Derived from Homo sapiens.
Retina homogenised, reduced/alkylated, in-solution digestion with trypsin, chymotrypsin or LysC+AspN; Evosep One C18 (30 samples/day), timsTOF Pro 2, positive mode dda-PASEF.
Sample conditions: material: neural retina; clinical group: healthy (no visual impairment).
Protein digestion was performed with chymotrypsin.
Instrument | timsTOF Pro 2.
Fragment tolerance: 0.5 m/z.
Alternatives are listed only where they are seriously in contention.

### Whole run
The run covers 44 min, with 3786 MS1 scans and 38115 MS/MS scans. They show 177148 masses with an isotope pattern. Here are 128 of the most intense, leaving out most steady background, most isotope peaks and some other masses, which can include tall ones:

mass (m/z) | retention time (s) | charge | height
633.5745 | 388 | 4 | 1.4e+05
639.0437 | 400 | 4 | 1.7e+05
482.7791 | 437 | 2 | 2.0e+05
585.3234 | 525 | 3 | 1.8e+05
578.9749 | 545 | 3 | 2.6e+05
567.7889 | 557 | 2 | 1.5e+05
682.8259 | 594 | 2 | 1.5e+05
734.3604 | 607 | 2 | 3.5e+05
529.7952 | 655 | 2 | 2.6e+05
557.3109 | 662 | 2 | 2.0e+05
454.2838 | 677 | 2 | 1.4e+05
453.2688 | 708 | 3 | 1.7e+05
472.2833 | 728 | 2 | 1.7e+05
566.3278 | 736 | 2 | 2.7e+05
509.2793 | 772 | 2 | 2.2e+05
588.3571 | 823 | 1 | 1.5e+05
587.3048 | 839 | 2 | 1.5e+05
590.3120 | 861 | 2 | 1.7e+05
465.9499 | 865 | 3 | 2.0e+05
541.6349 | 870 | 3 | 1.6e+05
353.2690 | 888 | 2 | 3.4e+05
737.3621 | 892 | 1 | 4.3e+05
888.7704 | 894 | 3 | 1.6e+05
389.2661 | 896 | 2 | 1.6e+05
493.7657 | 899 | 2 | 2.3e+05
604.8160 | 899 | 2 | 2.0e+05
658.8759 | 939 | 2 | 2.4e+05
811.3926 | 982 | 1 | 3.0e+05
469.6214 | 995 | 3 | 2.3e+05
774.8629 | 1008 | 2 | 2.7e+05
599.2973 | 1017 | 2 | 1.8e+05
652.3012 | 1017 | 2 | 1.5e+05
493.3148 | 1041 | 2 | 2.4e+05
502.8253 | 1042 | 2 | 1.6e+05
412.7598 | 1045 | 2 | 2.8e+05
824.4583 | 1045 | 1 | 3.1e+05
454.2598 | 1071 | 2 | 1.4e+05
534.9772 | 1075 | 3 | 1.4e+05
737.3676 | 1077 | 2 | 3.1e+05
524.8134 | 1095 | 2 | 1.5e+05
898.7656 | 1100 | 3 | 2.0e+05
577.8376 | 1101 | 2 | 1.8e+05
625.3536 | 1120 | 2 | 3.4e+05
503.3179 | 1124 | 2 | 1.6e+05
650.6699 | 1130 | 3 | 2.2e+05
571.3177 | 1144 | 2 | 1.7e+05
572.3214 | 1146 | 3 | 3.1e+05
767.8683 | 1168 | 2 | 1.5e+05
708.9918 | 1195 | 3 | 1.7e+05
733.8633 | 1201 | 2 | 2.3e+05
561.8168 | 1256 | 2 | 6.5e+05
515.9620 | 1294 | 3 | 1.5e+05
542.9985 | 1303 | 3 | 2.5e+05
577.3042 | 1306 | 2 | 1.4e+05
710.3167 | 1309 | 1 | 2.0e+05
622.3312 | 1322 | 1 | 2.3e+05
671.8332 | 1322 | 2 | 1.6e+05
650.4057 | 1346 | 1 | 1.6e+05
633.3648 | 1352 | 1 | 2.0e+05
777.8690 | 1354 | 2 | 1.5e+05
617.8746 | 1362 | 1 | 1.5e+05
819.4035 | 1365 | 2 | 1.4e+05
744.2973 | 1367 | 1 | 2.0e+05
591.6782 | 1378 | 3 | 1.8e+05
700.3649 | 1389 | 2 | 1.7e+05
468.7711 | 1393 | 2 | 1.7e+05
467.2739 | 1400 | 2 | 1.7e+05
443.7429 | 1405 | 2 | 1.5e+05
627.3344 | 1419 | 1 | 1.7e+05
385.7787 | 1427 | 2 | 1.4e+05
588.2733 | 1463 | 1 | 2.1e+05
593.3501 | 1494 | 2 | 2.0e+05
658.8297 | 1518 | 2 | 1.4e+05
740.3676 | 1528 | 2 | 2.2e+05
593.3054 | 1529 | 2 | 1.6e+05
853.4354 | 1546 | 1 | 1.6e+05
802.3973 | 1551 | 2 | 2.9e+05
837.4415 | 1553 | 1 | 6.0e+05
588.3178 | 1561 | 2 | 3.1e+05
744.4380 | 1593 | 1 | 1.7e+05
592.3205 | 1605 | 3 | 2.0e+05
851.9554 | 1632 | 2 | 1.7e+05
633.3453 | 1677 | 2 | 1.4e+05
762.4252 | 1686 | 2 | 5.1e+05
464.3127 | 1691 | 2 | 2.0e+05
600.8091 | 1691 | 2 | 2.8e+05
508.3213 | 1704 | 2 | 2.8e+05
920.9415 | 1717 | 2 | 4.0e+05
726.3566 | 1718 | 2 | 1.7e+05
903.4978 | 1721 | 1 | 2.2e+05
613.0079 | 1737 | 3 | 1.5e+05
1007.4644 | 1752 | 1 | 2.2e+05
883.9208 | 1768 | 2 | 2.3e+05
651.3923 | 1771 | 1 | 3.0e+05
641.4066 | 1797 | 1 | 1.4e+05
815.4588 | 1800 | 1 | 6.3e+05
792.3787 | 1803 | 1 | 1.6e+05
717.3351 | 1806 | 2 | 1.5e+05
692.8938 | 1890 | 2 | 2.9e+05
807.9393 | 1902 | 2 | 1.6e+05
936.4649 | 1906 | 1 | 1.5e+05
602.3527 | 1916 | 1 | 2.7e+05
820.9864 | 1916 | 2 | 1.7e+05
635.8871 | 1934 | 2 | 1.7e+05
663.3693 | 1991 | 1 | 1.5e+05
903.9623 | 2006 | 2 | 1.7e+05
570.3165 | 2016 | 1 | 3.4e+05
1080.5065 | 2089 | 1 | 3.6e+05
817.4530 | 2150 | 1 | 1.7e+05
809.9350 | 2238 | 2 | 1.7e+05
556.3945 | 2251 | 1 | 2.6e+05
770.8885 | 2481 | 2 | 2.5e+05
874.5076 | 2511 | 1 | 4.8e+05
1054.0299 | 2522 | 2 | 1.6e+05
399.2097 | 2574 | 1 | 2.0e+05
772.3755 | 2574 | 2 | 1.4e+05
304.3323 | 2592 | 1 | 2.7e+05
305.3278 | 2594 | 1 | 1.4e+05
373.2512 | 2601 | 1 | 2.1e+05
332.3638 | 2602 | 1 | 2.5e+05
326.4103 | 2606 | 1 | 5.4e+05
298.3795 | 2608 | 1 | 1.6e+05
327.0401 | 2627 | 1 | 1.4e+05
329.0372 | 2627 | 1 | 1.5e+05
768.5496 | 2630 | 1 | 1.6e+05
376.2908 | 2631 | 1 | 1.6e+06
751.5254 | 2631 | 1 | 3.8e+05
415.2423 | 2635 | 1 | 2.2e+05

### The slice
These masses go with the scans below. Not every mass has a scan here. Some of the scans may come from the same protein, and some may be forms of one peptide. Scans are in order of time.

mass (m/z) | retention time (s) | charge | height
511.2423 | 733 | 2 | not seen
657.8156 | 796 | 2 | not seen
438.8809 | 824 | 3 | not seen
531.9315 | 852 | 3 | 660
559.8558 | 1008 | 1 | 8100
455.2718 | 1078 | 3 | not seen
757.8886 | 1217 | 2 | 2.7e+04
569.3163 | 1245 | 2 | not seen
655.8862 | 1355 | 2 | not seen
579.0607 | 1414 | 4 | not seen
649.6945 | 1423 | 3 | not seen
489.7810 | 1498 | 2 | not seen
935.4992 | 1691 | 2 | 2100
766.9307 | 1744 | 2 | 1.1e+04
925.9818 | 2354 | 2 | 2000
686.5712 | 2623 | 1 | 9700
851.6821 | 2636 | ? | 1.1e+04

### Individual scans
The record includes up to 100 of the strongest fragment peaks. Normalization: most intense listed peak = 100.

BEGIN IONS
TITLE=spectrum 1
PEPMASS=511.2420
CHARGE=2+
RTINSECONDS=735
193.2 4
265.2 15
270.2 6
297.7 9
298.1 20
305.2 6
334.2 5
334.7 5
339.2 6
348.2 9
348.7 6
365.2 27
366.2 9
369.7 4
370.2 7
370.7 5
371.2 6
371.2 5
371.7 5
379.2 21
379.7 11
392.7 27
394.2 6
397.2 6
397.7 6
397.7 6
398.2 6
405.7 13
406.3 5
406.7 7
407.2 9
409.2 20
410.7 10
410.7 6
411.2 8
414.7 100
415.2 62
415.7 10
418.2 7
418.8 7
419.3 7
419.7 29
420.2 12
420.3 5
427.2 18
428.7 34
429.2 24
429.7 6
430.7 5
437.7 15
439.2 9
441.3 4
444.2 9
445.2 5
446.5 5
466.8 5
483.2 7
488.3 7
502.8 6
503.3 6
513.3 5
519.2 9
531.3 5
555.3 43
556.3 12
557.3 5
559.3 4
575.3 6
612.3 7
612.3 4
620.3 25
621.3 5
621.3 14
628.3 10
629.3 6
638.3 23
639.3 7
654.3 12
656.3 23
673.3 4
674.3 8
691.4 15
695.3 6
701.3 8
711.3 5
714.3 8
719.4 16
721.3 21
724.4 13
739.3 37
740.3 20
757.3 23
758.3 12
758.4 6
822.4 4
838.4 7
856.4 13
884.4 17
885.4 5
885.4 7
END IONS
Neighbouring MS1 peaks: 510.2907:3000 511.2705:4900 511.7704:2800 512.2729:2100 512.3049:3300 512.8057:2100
Sequence: HC[+57.0215]EKTTVF
Probability: 0.99
From: Ketimine reductase mu-crystallin (CRYM, Q14894)
Peak identities:
555.3 b4
739.3 b6-H2O
428.7 b7^2
656.3 b5
638.3 b5-H2O
757.3 b6
298.1 b2
409.2 b3-H2O
427.2 b3
884.4 y7
265.2 y2
856.4 b7
724.4 y6
556.3 b4+i
758.3 b6+i
628.3 a5
348.2 y3-H2O
366.2 y3
838.4 b7-H2O
270.2 a2
885.4 y7+i

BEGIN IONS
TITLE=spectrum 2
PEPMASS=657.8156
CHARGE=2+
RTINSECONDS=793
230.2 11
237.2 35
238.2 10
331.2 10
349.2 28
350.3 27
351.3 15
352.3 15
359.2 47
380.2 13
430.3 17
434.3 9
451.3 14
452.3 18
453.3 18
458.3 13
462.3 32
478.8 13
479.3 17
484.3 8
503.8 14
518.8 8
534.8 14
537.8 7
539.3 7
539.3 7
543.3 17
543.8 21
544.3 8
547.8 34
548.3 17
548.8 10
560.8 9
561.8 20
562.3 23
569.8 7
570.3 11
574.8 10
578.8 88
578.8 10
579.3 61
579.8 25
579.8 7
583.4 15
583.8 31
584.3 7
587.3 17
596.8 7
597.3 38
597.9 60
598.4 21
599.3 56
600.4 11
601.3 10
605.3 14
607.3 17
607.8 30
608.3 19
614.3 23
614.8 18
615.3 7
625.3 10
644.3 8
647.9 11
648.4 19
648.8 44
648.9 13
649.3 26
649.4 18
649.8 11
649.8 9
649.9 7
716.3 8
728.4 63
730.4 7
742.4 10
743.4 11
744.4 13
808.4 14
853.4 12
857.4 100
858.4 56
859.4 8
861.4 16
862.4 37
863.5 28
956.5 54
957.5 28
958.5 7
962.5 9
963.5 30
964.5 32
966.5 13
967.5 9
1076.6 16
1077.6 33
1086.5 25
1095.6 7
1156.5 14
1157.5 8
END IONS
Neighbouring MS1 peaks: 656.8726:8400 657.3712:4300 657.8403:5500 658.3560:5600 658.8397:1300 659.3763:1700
Sequence: SAAEVEEHLRSS
Probability: 0.99
From: Ketimine reductase mu-crystallin (CRYM, Q14894)
Peak identities:
857.4 y7
578.8 y10^2
728.4 y6
599.3 y5
858.4 y7+i
956.5 y8
359.2 b4
648.8 precursor-H2O^2
462.3 y4
957.5 y8+i
349.2 y3
614.3 y11^2
587.3 b6
430.3 a5
543.3 y9^2
1156.5 y10
478.8 y8^2
458.3 b5
966.5 b9
853.4 b8
230.2 b3
600.4 y5+i
331.2 a4 or y3-H2O
967.5 b9+i
716.3 b7
1157.5 y10+i
569.8 y10-H2O^2

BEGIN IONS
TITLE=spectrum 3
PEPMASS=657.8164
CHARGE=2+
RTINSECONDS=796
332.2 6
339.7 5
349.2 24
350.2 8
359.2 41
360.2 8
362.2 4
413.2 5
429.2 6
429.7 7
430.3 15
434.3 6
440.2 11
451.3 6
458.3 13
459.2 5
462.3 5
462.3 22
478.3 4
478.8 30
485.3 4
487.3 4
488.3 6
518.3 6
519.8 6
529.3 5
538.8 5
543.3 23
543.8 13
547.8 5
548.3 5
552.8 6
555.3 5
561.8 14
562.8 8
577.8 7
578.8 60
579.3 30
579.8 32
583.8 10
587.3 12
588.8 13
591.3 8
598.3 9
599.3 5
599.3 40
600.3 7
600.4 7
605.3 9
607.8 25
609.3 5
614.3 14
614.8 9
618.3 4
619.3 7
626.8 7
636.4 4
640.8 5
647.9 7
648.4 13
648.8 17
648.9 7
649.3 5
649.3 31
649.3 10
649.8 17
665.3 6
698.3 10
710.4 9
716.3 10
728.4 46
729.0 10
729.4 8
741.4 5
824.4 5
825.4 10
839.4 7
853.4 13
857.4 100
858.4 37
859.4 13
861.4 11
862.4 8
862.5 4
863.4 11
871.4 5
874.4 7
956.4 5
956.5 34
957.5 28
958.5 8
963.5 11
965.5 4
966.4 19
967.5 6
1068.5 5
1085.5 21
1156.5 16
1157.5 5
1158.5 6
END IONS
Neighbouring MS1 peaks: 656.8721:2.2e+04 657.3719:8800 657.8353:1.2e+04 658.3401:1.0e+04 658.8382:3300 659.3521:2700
Same precursor as scan 2 and at about the same time. Shared peaks include scan 2's y6, y7, y8, y8^2, y9^2, y10, y10^2 and y11^2.
Sequence: SAAEVEEHLRSS
Probability: 0.99
From: Ketimine reductase mu-crystallin (CRYM, Q14894)
Peak identities:
857.4 y7
578.8 y10^2
728.4 y6
359.2 b4
599.3 y5
858.4 y7+i
956.5 y8
478.8 y8^2
349.2 y3
543.3 y9^2
462.3 y4
1085.5 y9
966.4 b9
648.8 precursor-H2O^2
1156.5 y10
430.3 a5
561.8 b10^2
614.3 y11^2
853.4 b8
458.3 b5
587.3 b6
440.2 b5-H2O
716.3 b7
698.3 b7-H2O
825.4 a8
605.3 b11^2 or y11-H2O^2
710.4 y6-H2O
350.2 y3+i
360.2 b4+i
839.4 y7-H2O
600.3 y5+i
332.2 y3-NH3
429.2 y7^2
967.5 b9+i
1068.5 y9-NH3
459.2 b5+i
1157.5 y10+i

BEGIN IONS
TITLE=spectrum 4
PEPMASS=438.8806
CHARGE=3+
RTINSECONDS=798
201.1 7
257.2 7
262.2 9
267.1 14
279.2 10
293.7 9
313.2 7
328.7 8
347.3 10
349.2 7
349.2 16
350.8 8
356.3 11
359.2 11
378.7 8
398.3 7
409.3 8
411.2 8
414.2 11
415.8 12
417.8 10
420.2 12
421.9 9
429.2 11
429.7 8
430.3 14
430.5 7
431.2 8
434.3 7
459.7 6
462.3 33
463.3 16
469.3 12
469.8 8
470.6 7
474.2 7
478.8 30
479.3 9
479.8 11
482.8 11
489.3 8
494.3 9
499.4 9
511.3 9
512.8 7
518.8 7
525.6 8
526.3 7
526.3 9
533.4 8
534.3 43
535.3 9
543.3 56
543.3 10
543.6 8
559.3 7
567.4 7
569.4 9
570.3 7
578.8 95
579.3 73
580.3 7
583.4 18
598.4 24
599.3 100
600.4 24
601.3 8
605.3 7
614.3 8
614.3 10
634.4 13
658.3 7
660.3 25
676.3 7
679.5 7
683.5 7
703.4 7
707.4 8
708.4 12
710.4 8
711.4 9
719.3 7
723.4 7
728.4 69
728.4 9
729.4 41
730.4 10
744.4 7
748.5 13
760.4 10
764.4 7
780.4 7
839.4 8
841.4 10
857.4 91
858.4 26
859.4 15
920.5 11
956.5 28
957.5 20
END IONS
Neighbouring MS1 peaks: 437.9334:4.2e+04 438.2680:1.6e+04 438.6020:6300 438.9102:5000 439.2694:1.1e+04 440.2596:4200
Same neutral mass as scan 3, at another charge and at about the same time. Shared peaks include that scan's y6, y7, y7^2, y8, y8^2, y9^2, y10^2 and y11^2.
Sequence: SAAEVEEHLRSS
Probability: 0.99
From: Ketimine reductase mu-crystallin (CRYM, Q14894)
Peak identities:
599.3 y5
578.8 y10^2
857.4 y7
728.4 y6
543.3 y9^2
534.3 y9-H2O^2
462.3 y4
478.8 y8^2
956.5 y8
858.4 y7+i
600.4 y5+i
957.5 y8+i
349.2 y3
429.2 y7^2
359.2 b4
614.3 y11^2

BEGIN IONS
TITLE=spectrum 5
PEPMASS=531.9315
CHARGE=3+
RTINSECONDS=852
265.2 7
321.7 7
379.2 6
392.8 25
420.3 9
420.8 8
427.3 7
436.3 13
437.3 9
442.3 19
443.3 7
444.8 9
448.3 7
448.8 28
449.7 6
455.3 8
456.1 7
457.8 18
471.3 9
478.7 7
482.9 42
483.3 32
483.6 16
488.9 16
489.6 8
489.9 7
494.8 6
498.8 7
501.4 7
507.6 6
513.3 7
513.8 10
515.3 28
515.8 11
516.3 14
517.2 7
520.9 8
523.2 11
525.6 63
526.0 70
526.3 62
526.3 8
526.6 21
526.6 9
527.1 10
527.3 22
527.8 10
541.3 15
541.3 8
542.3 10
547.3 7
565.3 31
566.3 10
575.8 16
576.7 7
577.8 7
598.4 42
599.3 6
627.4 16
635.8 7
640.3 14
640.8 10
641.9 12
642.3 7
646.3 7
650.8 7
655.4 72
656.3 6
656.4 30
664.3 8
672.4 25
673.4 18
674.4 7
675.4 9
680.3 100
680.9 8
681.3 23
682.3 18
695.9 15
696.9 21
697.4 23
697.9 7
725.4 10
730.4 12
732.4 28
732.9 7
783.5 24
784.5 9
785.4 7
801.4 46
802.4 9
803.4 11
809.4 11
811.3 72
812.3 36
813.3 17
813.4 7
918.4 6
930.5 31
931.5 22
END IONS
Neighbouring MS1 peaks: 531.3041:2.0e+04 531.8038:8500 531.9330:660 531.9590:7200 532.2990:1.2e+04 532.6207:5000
Sequence: ERGVVGGKMDENRF
Probability: 0.99
From: Dihydropyrimidinase-related protein 5 (DPYSL5, Q9BPU6)
Peak identities:
680.3 y5
811.3 y6
655.4 b7
526.0 precursor-H2O^3
598.4 b6
812.3 y6+i
565.3 y4
515.3 b10^2
783.5 b8
527.3 y9^2
442.3 b4
457.8 b9^2
541.3 b5
436.3 y3
566.3 y4+i
784.5 b8+i
443.3 b4+i
732.9 y13^2
547.3 y4-H2O
513.3 a5
498.8 y8^2
599.3 b6+i
656.3 b7+i

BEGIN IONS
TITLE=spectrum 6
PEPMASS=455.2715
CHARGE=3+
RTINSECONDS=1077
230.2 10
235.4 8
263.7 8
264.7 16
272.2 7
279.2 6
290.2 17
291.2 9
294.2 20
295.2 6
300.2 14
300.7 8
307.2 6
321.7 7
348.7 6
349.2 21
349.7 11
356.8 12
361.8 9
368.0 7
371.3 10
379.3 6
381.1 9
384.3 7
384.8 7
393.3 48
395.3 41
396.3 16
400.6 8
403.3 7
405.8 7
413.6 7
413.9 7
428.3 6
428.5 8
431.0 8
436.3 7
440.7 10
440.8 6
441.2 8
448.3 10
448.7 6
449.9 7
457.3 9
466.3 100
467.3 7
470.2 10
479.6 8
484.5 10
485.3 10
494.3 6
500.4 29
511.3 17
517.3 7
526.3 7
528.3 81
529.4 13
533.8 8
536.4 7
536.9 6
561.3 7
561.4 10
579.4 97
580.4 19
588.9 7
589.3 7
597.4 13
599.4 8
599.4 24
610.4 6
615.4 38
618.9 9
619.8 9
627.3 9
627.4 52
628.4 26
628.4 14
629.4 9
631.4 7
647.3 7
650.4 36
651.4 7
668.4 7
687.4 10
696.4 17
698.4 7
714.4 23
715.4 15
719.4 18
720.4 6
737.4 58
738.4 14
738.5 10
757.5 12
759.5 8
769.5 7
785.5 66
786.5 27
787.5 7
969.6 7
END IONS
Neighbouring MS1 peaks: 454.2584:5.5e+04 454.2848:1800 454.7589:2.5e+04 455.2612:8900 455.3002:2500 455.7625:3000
Sequence: KRTAAVSAIATKF
Probability: 0.99
From: Ketimine reductase mu-crystallin (CRYM, Q14894)
Peak identities:
466.3 y4
579.4 y5
528.3 b5
785.5 b8
737.4 y7
627.4 b6
393.3 b8^2
395.3 y3
650.4 y6
500.4 a5
786.5 b8+i
628.4 b6+i
714.4 b7
294.2 y2
580.4 y5+i
696.4 b7-H2O
290.2 y5^2
511.3 b5-NH3
264.7 b5^2
738.4 y7+i
529.4 b5+i
448.3 y4-H2O
485.3 b10^2
561.4 y5-H2O
457.3 b4
618.9 y12^2
969.6 b10
651.4 y6+i
467.3 y4+i

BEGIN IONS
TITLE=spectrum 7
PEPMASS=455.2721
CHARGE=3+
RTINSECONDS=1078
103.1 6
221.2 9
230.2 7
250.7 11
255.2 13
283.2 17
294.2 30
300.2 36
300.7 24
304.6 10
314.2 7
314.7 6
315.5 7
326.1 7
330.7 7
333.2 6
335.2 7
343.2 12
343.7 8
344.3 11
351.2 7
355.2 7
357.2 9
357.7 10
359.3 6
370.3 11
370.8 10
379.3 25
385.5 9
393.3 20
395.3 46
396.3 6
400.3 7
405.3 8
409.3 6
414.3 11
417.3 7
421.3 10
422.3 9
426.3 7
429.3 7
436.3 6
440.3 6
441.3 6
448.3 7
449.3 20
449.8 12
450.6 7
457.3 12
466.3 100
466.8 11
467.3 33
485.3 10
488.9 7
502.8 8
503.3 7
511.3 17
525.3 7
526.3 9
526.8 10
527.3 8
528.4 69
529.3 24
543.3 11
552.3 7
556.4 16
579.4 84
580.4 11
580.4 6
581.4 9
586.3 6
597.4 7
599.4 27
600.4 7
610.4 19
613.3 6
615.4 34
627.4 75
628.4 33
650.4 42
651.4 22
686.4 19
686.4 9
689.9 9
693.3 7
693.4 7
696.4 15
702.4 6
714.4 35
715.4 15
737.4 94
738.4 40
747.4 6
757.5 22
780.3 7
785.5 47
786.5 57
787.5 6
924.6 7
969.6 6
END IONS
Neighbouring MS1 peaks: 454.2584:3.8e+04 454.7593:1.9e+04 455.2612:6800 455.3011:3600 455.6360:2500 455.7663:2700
The same precursor as scan 6 and at about the same time. Shared peaks include scan 6's b10, b10^2, y2, y3, y4, y5, y6 and y7.
Sequence: KRTAAVSAIATKF
Probability: 0.99
From: Ketimine reductase mu-crystallin (CRYM, Q14894)
Peak identities:
466.3 y4
737.4 y7
579.4 y5
627.4 b6
528.4 b5
785.5 b8
395.3 y3
650.4 y6
738.4 y7+i
300.2 b9^3
714.4 b7
628.4 b6+i
294.2 y2
529.3 b5+i
651.4 y6+i
393.3 b8^2
511.3 b5-NH3
696.4 b7-H2O
715.4 b7+i
449.8 b9^2
457.3 b4
580.4 y5+i
526.8 b11-H2O^2
357.7 b7^2 or b11^3
485.3 b10^2
429.3 a4
448.3 y4-H2O
314.2 b6^2
969.6 b10
396.3 y3+i
440.3 b4-NH3

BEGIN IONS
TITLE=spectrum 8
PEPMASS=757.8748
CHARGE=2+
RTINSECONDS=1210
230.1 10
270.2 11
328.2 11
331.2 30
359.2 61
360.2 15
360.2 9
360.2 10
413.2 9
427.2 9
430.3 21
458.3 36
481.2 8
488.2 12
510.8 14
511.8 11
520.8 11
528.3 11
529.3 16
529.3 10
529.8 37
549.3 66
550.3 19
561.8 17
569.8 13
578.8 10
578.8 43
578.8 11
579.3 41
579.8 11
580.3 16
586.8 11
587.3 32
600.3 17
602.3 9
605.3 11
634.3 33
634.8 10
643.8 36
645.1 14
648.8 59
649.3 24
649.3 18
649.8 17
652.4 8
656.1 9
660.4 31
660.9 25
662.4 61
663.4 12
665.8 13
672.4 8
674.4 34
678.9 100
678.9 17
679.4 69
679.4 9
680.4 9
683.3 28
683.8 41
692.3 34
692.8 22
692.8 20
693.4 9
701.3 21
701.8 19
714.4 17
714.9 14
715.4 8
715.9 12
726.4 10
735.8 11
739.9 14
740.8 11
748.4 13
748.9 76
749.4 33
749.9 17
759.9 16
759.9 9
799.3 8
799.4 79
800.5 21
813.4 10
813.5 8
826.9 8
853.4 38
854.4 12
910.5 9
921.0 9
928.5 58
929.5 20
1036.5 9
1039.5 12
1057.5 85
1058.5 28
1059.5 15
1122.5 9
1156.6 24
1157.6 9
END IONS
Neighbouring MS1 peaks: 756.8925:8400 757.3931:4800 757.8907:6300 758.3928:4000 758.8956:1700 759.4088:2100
Compared with scan 4, the neutral mass is about 200.12 Da heavier. Recurring here: scan 4's b4. Moved by the same mass: scan 4's y3 to 549.3 (y5 here), y4 to 662.4 (y6 here), y5 to 799.4 (y7 here), y6 to 928.5 (y8 here), y7 to 1057.5 (y9 here).
Sequence: SAAEVEEHLRSSSL
Probability: 0.99
From: Ketimine reductase mu-crystallin (CRYM, Q14894)
Peak identities:
678.9 y12^2
1057.5 y9
799.4 y7
748.9 precursor-H2O^2
549.3 y5
359.2 b4
662.4 y6
648.8 b12^2
928.5 y8
578.8 y10^2
853.4 b8
458.3 b5
692.3 b13^2
587.3 b6
331.2 a4
1058.5 y9+i
1156.6 y10
430.3 a5
800.5 y7+i
929.5 y8+i
550.3 y5+i
714.4 y13^2
529.3 y9^2
360.2 b4+i
1039.5 y9-H2O
663.4 y6+i
854.4 b8+i
230.1 b3
1122.5 b10
1157.6 y10+i
910.5 y8-H2O

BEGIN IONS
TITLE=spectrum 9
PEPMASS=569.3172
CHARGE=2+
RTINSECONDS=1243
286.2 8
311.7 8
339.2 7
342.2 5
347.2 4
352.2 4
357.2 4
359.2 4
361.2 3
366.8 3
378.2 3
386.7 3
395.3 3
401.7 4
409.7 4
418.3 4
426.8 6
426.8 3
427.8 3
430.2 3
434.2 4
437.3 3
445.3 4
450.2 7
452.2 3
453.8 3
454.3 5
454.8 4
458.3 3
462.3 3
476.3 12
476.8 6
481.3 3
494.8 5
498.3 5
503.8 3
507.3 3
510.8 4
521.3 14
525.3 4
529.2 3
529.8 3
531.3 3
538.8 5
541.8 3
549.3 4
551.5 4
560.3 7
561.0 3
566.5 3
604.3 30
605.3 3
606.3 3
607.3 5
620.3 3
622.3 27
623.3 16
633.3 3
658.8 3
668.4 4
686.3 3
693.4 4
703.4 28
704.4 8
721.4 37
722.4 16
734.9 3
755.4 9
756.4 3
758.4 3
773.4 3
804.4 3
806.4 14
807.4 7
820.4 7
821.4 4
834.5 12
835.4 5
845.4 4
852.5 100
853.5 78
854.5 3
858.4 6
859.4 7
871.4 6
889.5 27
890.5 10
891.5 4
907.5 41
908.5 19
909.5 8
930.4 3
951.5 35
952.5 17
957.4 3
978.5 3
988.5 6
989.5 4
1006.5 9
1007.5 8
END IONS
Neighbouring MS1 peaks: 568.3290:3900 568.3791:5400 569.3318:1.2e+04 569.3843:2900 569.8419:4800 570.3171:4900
Sequence: SVVPSHQATVL
Probability: 0.99
From: Ketimine reductase mu-crystallin (CRYM, Q14894)
Peak identities:
852.5 y8
907.5 b9
951.5 y9
889.5 b9-H2O
908.5 b9+i
952.5 y9+i
806.4 b8
834.5 y8-H2O
476.3 y9^2
1006.5 b10
755.4 y7
286.2 b3
807.4 b8+i
988.5 b10-H2O
607.3 b6
668.4 y6
531.3 y5
452.2 b5-H2O
756.4 y7+i

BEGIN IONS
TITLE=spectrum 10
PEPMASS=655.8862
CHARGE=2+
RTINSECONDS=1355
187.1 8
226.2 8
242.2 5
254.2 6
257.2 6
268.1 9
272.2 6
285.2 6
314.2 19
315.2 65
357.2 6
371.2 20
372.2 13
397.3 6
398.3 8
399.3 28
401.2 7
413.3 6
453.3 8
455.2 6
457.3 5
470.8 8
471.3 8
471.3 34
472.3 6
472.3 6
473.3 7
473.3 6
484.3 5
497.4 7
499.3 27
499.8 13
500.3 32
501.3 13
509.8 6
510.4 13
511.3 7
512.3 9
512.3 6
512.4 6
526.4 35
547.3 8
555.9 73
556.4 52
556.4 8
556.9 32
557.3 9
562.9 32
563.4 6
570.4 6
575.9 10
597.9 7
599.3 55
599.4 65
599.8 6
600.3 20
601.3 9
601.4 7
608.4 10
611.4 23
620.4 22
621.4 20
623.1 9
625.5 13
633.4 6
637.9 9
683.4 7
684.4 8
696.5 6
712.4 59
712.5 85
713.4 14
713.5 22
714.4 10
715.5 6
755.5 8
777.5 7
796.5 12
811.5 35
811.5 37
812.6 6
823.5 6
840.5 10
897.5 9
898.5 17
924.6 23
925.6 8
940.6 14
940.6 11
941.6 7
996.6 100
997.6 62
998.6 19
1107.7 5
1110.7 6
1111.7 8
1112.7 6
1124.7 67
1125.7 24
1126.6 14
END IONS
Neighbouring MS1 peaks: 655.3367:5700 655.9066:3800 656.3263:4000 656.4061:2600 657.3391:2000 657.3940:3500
Sequence: AELGEVIKGVKPA
Probability: 0.99
From: Ketimine reductase mu-crystallin (CRYM, Q14894)
Peak identities:
996.6 b10
712.5 y7
555.9 y11^2
1124.7 b11
315.2 y3
599.4 y6
997.6 y10
811.5 y8
471.3 y5
562.9 b11^2
500.3 b5
1125.7 b11+i
611.4 b12^2 or y12-H2O^2
620.4 y12^2
371.2 b4
998.6 y10+i
314.2 b3
940.6 y9
713.4 y7+i
501.3 b5+i
840.5 b8
897.5 b9
187.1 y2
684.4 a7
453.3 y5-H2O
470.8 y9^2
823.5 b8-NH3
397.3 y4-NH3
1110.7 y11
1107.7 b11-NH3

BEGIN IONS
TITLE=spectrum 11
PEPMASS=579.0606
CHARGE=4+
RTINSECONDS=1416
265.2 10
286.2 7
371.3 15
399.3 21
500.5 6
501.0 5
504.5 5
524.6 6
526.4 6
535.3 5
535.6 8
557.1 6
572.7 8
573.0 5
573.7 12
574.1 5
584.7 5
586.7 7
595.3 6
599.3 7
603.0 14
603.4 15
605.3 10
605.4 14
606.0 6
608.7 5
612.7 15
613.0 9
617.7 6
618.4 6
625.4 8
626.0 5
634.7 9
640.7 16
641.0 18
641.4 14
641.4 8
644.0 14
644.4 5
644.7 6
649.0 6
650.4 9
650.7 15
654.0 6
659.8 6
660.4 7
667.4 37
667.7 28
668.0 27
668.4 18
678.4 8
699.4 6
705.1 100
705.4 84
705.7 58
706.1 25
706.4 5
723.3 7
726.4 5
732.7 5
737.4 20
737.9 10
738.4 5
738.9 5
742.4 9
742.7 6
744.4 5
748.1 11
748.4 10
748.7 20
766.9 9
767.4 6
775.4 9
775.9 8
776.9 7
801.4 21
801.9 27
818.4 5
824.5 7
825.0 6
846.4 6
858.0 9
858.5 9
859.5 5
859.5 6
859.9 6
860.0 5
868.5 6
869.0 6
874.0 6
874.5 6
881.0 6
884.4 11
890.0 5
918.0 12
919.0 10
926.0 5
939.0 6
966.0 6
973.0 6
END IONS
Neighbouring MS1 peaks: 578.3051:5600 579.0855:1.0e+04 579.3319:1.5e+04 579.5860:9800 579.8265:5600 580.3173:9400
Sequence: AELGEVIKGVKPAHC[+57.0215]EKTTVF
Probability: 0.99
From: Ketimine reductase mu-crystallin (CRYM, Q14894)
Peak identities:
705.1 y19^3
667.4 y18^3
801.4 y14^2
737.4 y13^2
371.3 b4
884.4 y7
748.4 y20^3
265.2 y2
858.0 y15^2
286.2 a3
599.3 b6

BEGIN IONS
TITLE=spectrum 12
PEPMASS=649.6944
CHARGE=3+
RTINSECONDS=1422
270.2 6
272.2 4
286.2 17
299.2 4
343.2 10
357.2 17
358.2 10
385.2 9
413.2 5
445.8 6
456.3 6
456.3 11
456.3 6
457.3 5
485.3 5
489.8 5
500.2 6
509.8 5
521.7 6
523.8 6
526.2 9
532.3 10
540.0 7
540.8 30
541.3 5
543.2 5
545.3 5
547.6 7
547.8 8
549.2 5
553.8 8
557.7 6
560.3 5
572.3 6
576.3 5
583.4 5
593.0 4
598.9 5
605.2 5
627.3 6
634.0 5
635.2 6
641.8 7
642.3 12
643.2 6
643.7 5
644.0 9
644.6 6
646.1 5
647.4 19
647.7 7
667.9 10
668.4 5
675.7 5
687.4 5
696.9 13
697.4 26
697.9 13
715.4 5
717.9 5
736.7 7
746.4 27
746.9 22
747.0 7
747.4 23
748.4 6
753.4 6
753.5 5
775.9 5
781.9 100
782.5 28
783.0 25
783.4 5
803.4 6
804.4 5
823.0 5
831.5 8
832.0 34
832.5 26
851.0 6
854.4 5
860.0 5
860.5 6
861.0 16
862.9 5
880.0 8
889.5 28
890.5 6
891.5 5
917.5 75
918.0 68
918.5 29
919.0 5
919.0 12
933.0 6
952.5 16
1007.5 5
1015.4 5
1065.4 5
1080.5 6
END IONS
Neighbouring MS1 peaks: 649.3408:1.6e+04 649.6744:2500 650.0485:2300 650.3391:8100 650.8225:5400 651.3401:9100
Sequence: LGDVAVVVHPGKKEMGTPL
Probability: 0.98
From: Dihydropyrimidinase-related protein 5 (DPYSL5, Q9BPU6)
Peak identities:
781.9 y15^2
917.5 y18^2
746.4 y14^2
647.4 y6
286.2 b3
357.2 a4
696.9 y13^2
456.3 b5
385.2 b4
644.0 precursor-H2O^3
753.5 b8

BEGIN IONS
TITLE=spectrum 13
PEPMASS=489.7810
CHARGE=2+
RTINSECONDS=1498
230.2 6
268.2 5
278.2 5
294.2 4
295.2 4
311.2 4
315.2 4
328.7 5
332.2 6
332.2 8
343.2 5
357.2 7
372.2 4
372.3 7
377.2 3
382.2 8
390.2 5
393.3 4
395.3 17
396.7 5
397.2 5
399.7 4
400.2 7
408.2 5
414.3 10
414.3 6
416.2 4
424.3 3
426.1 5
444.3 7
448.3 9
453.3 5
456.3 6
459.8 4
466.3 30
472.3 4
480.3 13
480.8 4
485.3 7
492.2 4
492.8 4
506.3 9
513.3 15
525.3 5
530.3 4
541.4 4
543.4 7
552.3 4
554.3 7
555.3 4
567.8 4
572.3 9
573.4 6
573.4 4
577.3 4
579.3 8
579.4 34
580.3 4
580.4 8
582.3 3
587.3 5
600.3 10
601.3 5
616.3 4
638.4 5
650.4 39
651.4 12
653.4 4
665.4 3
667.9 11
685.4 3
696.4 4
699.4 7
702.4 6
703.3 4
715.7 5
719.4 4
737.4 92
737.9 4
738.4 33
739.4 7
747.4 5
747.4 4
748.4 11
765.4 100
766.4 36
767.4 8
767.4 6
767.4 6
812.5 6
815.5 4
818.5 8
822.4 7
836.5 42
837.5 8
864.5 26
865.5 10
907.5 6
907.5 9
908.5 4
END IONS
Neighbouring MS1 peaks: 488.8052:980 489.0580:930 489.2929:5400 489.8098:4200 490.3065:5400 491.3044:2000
Against scan 6, the neutral mass is about 385.25 Da lighter. Shared peaks include scan 6's y2, y3, y4, y5, y6 and y7. Shifted by that mass: scan 6's b8 to 400.2 (b5 here).
Sequence: AAVSAIATKF
Probability: 0.99
From: Ketimine reductase mu-crystallin (CRYM, Q14894)
Peak identities:
737.4 y7
836.5 y8
650.4 y6
579.4 y5
466.3 y4
395.3 y3
513.3 b6
651.4 y6+i
448.3 y4-H2O
907.5 y9
818.5 y8-H2O
837.5 y8+i
382.2 b5-H2O
400.2 b5
294.2 y2
580.3 y5+i
908.5 y9+i
719.4 y7-H2O
311.2 b4-H2O
685.4 b8

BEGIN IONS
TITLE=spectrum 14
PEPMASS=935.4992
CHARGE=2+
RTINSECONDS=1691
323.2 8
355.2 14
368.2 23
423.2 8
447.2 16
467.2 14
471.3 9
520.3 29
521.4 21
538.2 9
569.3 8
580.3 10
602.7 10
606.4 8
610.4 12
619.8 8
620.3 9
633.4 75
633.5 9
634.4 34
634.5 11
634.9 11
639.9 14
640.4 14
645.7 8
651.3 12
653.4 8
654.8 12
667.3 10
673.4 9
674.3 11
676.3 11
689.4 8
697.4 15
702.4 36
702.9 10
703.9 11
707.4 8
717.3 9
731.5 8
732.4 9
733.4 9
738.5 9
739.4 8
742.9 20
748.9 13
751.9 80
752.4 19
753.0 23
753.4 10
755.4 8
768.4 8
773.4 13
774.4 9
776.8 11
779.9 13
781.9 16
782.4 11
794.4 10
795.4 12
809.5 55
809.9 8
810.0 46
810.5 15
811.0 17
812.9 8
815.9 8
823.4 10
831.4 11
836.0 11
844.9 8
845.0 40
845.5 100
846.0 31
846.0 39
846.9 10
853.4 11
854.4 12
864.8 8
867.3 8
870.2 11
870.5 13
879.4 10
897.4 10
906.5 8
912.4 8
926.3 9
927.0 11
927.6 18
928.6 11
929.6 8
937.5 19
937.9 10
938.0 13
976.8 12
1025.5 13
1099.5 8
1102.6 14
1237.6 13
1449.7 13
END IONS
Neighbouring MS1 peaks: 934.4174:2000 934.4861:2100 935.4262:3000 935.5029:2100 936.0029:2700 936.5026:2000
Sequence: IIGHVLPDKETSLVDAY
Probability: 0.99
From: Dihydropyrimidinase-related protein 5 (DPYSL5, Q9BPU6)
Peak identities:
845.5 b8
751.9 b14^2
633.4 b6
809.5 b15^2
845.0 b16^2
702.4 b13^2 or a7
520.3 b5
368.2 y3
1102.6 b10
467.2 y4
1237.6 y11
1025.5 y9
1449.7 y13
897.4 y8
580.3 y5
667.3 y6
879.4 y8-H2O or y16^2
768.4 y7
423.2 b8^2

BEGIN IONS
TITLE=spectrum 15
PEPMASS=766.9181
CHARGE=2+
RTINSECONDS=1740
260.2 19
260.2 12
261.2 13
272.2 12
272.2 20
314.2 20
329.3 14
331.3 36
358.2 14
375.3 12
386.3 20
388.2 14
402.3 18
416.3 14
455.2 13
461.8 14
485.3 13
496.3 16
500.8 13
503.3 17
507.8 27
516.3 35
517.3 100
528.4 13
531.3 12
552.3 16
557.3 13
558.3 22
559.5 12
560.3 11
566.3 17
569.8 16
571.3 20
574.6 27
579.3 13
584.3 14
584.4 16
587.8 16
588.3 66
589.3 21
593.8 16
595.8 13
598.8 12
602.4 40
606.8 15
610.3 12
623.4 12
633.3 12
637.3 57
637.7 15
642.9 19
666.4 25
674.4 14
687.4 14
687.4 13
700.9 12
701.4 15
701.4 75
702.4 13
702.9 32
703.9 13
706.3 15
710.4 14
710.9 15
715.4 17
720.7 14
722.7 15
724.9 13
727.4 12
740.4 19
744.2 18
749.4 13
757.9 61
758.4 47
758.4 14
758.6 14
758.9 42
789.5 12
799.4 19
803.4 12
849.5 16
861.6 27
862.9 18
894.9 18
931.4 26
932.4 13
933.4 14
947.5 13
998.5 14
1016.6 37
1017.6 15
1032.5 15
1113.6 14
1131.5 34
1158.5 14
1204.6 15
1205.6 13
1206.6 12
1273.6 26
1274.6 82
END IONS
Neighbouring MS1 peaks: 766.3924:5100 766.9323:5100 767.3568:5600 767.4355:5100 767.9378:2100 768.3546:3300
Sequence: KSLGMAVEDTVAAKL
Probability: 0.99
From: Ketimine reductase mu-crystallin (CRYM, Q14894)
Peak identities:
517.3 b5
701.4 b14^2
588.3 b6
757.9 precursor-H2O^2
637.3 b13^2
602.4 y6
1016.6 y10
331.3 y3
1131.5 b11
702.9 y14^2
1273.6 b13
931.4 b9
589.3 b6+i
314.2 y3-NH3
386.3 b4
571.3 b6-NH3
799.4 b8-NH3
260.2 y2
402.3 y4
584.4 y6-H2O
1204.6 y12
1017.6 y10+i
1032.5 b10
358.2 a4
687.4 b7
998.5 y10-H2O
1113.6 b11-H2O
329.3 b3
932.4 b9+i
1205.6 y12+i

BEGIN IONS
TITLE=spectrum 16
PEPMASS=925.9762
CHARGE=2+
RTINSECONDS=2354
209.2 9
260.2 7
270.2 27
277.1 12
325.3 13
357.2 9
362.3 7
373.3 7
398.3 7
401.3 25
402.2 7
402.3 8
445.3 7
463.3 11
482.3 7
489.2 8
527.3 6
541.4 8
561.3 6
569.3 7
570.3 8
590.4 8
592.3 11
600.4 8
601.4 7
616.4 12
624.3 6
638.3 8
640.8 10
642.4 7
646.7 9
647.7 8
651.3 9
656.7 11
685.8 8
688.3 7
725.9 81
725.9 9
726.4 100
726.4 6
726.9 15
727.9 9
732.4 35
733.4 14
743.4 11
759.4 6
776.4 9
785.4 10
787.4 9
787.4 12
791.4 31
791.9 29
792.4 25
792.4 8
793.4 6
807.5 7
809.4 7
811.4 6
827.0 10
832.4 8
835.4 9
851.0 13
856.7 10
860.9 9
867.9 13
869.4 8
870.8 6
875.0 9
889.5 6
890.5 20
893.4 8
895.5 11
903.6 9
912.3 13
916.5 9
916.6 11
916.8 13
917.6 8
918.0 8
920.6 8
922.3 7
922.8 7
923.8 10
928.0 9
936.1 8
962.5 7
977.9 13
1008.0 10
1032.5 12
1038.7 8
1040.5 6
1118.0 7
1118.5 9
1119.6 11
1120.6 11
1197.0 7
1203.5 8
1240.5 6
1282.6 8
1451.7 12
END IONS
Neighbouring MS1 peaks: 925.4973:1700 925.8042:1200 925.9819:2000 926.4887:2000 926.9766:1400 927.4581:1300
Sequence: LGVMPAYSAAEDALTTKL
Probability: 0.99
From: Ketimine reductase mu-crystallin (CRYM, Q14894)
Peak identities:
725.9 y14^2
732.4 b7
791.4 y15^2 or a8
270.2 b3
401.3 b4
890.5 y8 or b9
733.4 b7+i
1032.5 y10
1119.6 y11
743.4 y7-H2O
541.4 a6
1282.6 y12
869.4 y17^2
260.2 y2
373.3 a4
402.2 b4+i
569.3 b6
445.3 y4-NH3

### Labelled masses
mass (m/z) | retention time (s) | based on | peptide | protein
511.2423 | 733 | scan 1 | HC[+57.0215]EKTTVF | CRYM
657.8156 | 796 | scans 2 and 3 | SAAEVEEHLRSS | CRYM
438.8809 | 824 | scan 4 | SAAEVEEHLRSS | CRYM
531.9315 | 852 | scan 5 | ERGVVGGKMDENRF | DPYSL5
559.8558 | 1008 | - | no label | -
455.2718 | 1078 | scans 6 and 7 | KRTAAVSAIATKF | CRYM
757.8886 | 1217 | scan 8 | SAAEVEEHLRSSSL | CRYM
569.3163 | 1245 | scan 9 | SVVPSHQATVL | CRYM
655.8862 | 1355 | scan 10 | AELGEVIKGVKPA | CRYM
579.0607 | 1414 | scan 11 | AELGEVIKGVKPAHC[+57.0215]EKTTVF | CRYM
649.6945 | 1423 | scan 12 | LGDVAVVVHPGKKEMGTPL | DPYSL5
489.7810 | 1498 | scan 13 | AAVSAIATKF | CRYM
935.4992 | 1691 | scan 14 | IIGHVLPDKETSLVDAY | DPYSL5
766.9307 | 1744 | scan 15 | KSLGMAVEDTVAAKL | CRYM
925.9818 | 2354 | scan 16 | LGVMPAYSAAEDALTTKL | CRYM
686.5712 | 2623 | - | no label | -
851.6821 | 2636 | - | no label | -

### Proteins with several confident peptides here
- Scans 1, 2, 3, 4, 6, 7, 8, 9, 10, 11, 13, 15 and 16: 10 peptides of Ketimine reductase mu-crystallin (CRYM, Q14894). These scans cover residues 9-22, 59-76, 87-97, 118-130 and 270-305 of its 314 residues.
- Scans 5, 12 and 14: 3 peptides of Dihydropyrimidinase-related protein 5 (DPYSL5, Q9BPU6). These scans cover residues 97-113, 360-373 and 493-511 of its 564 residues.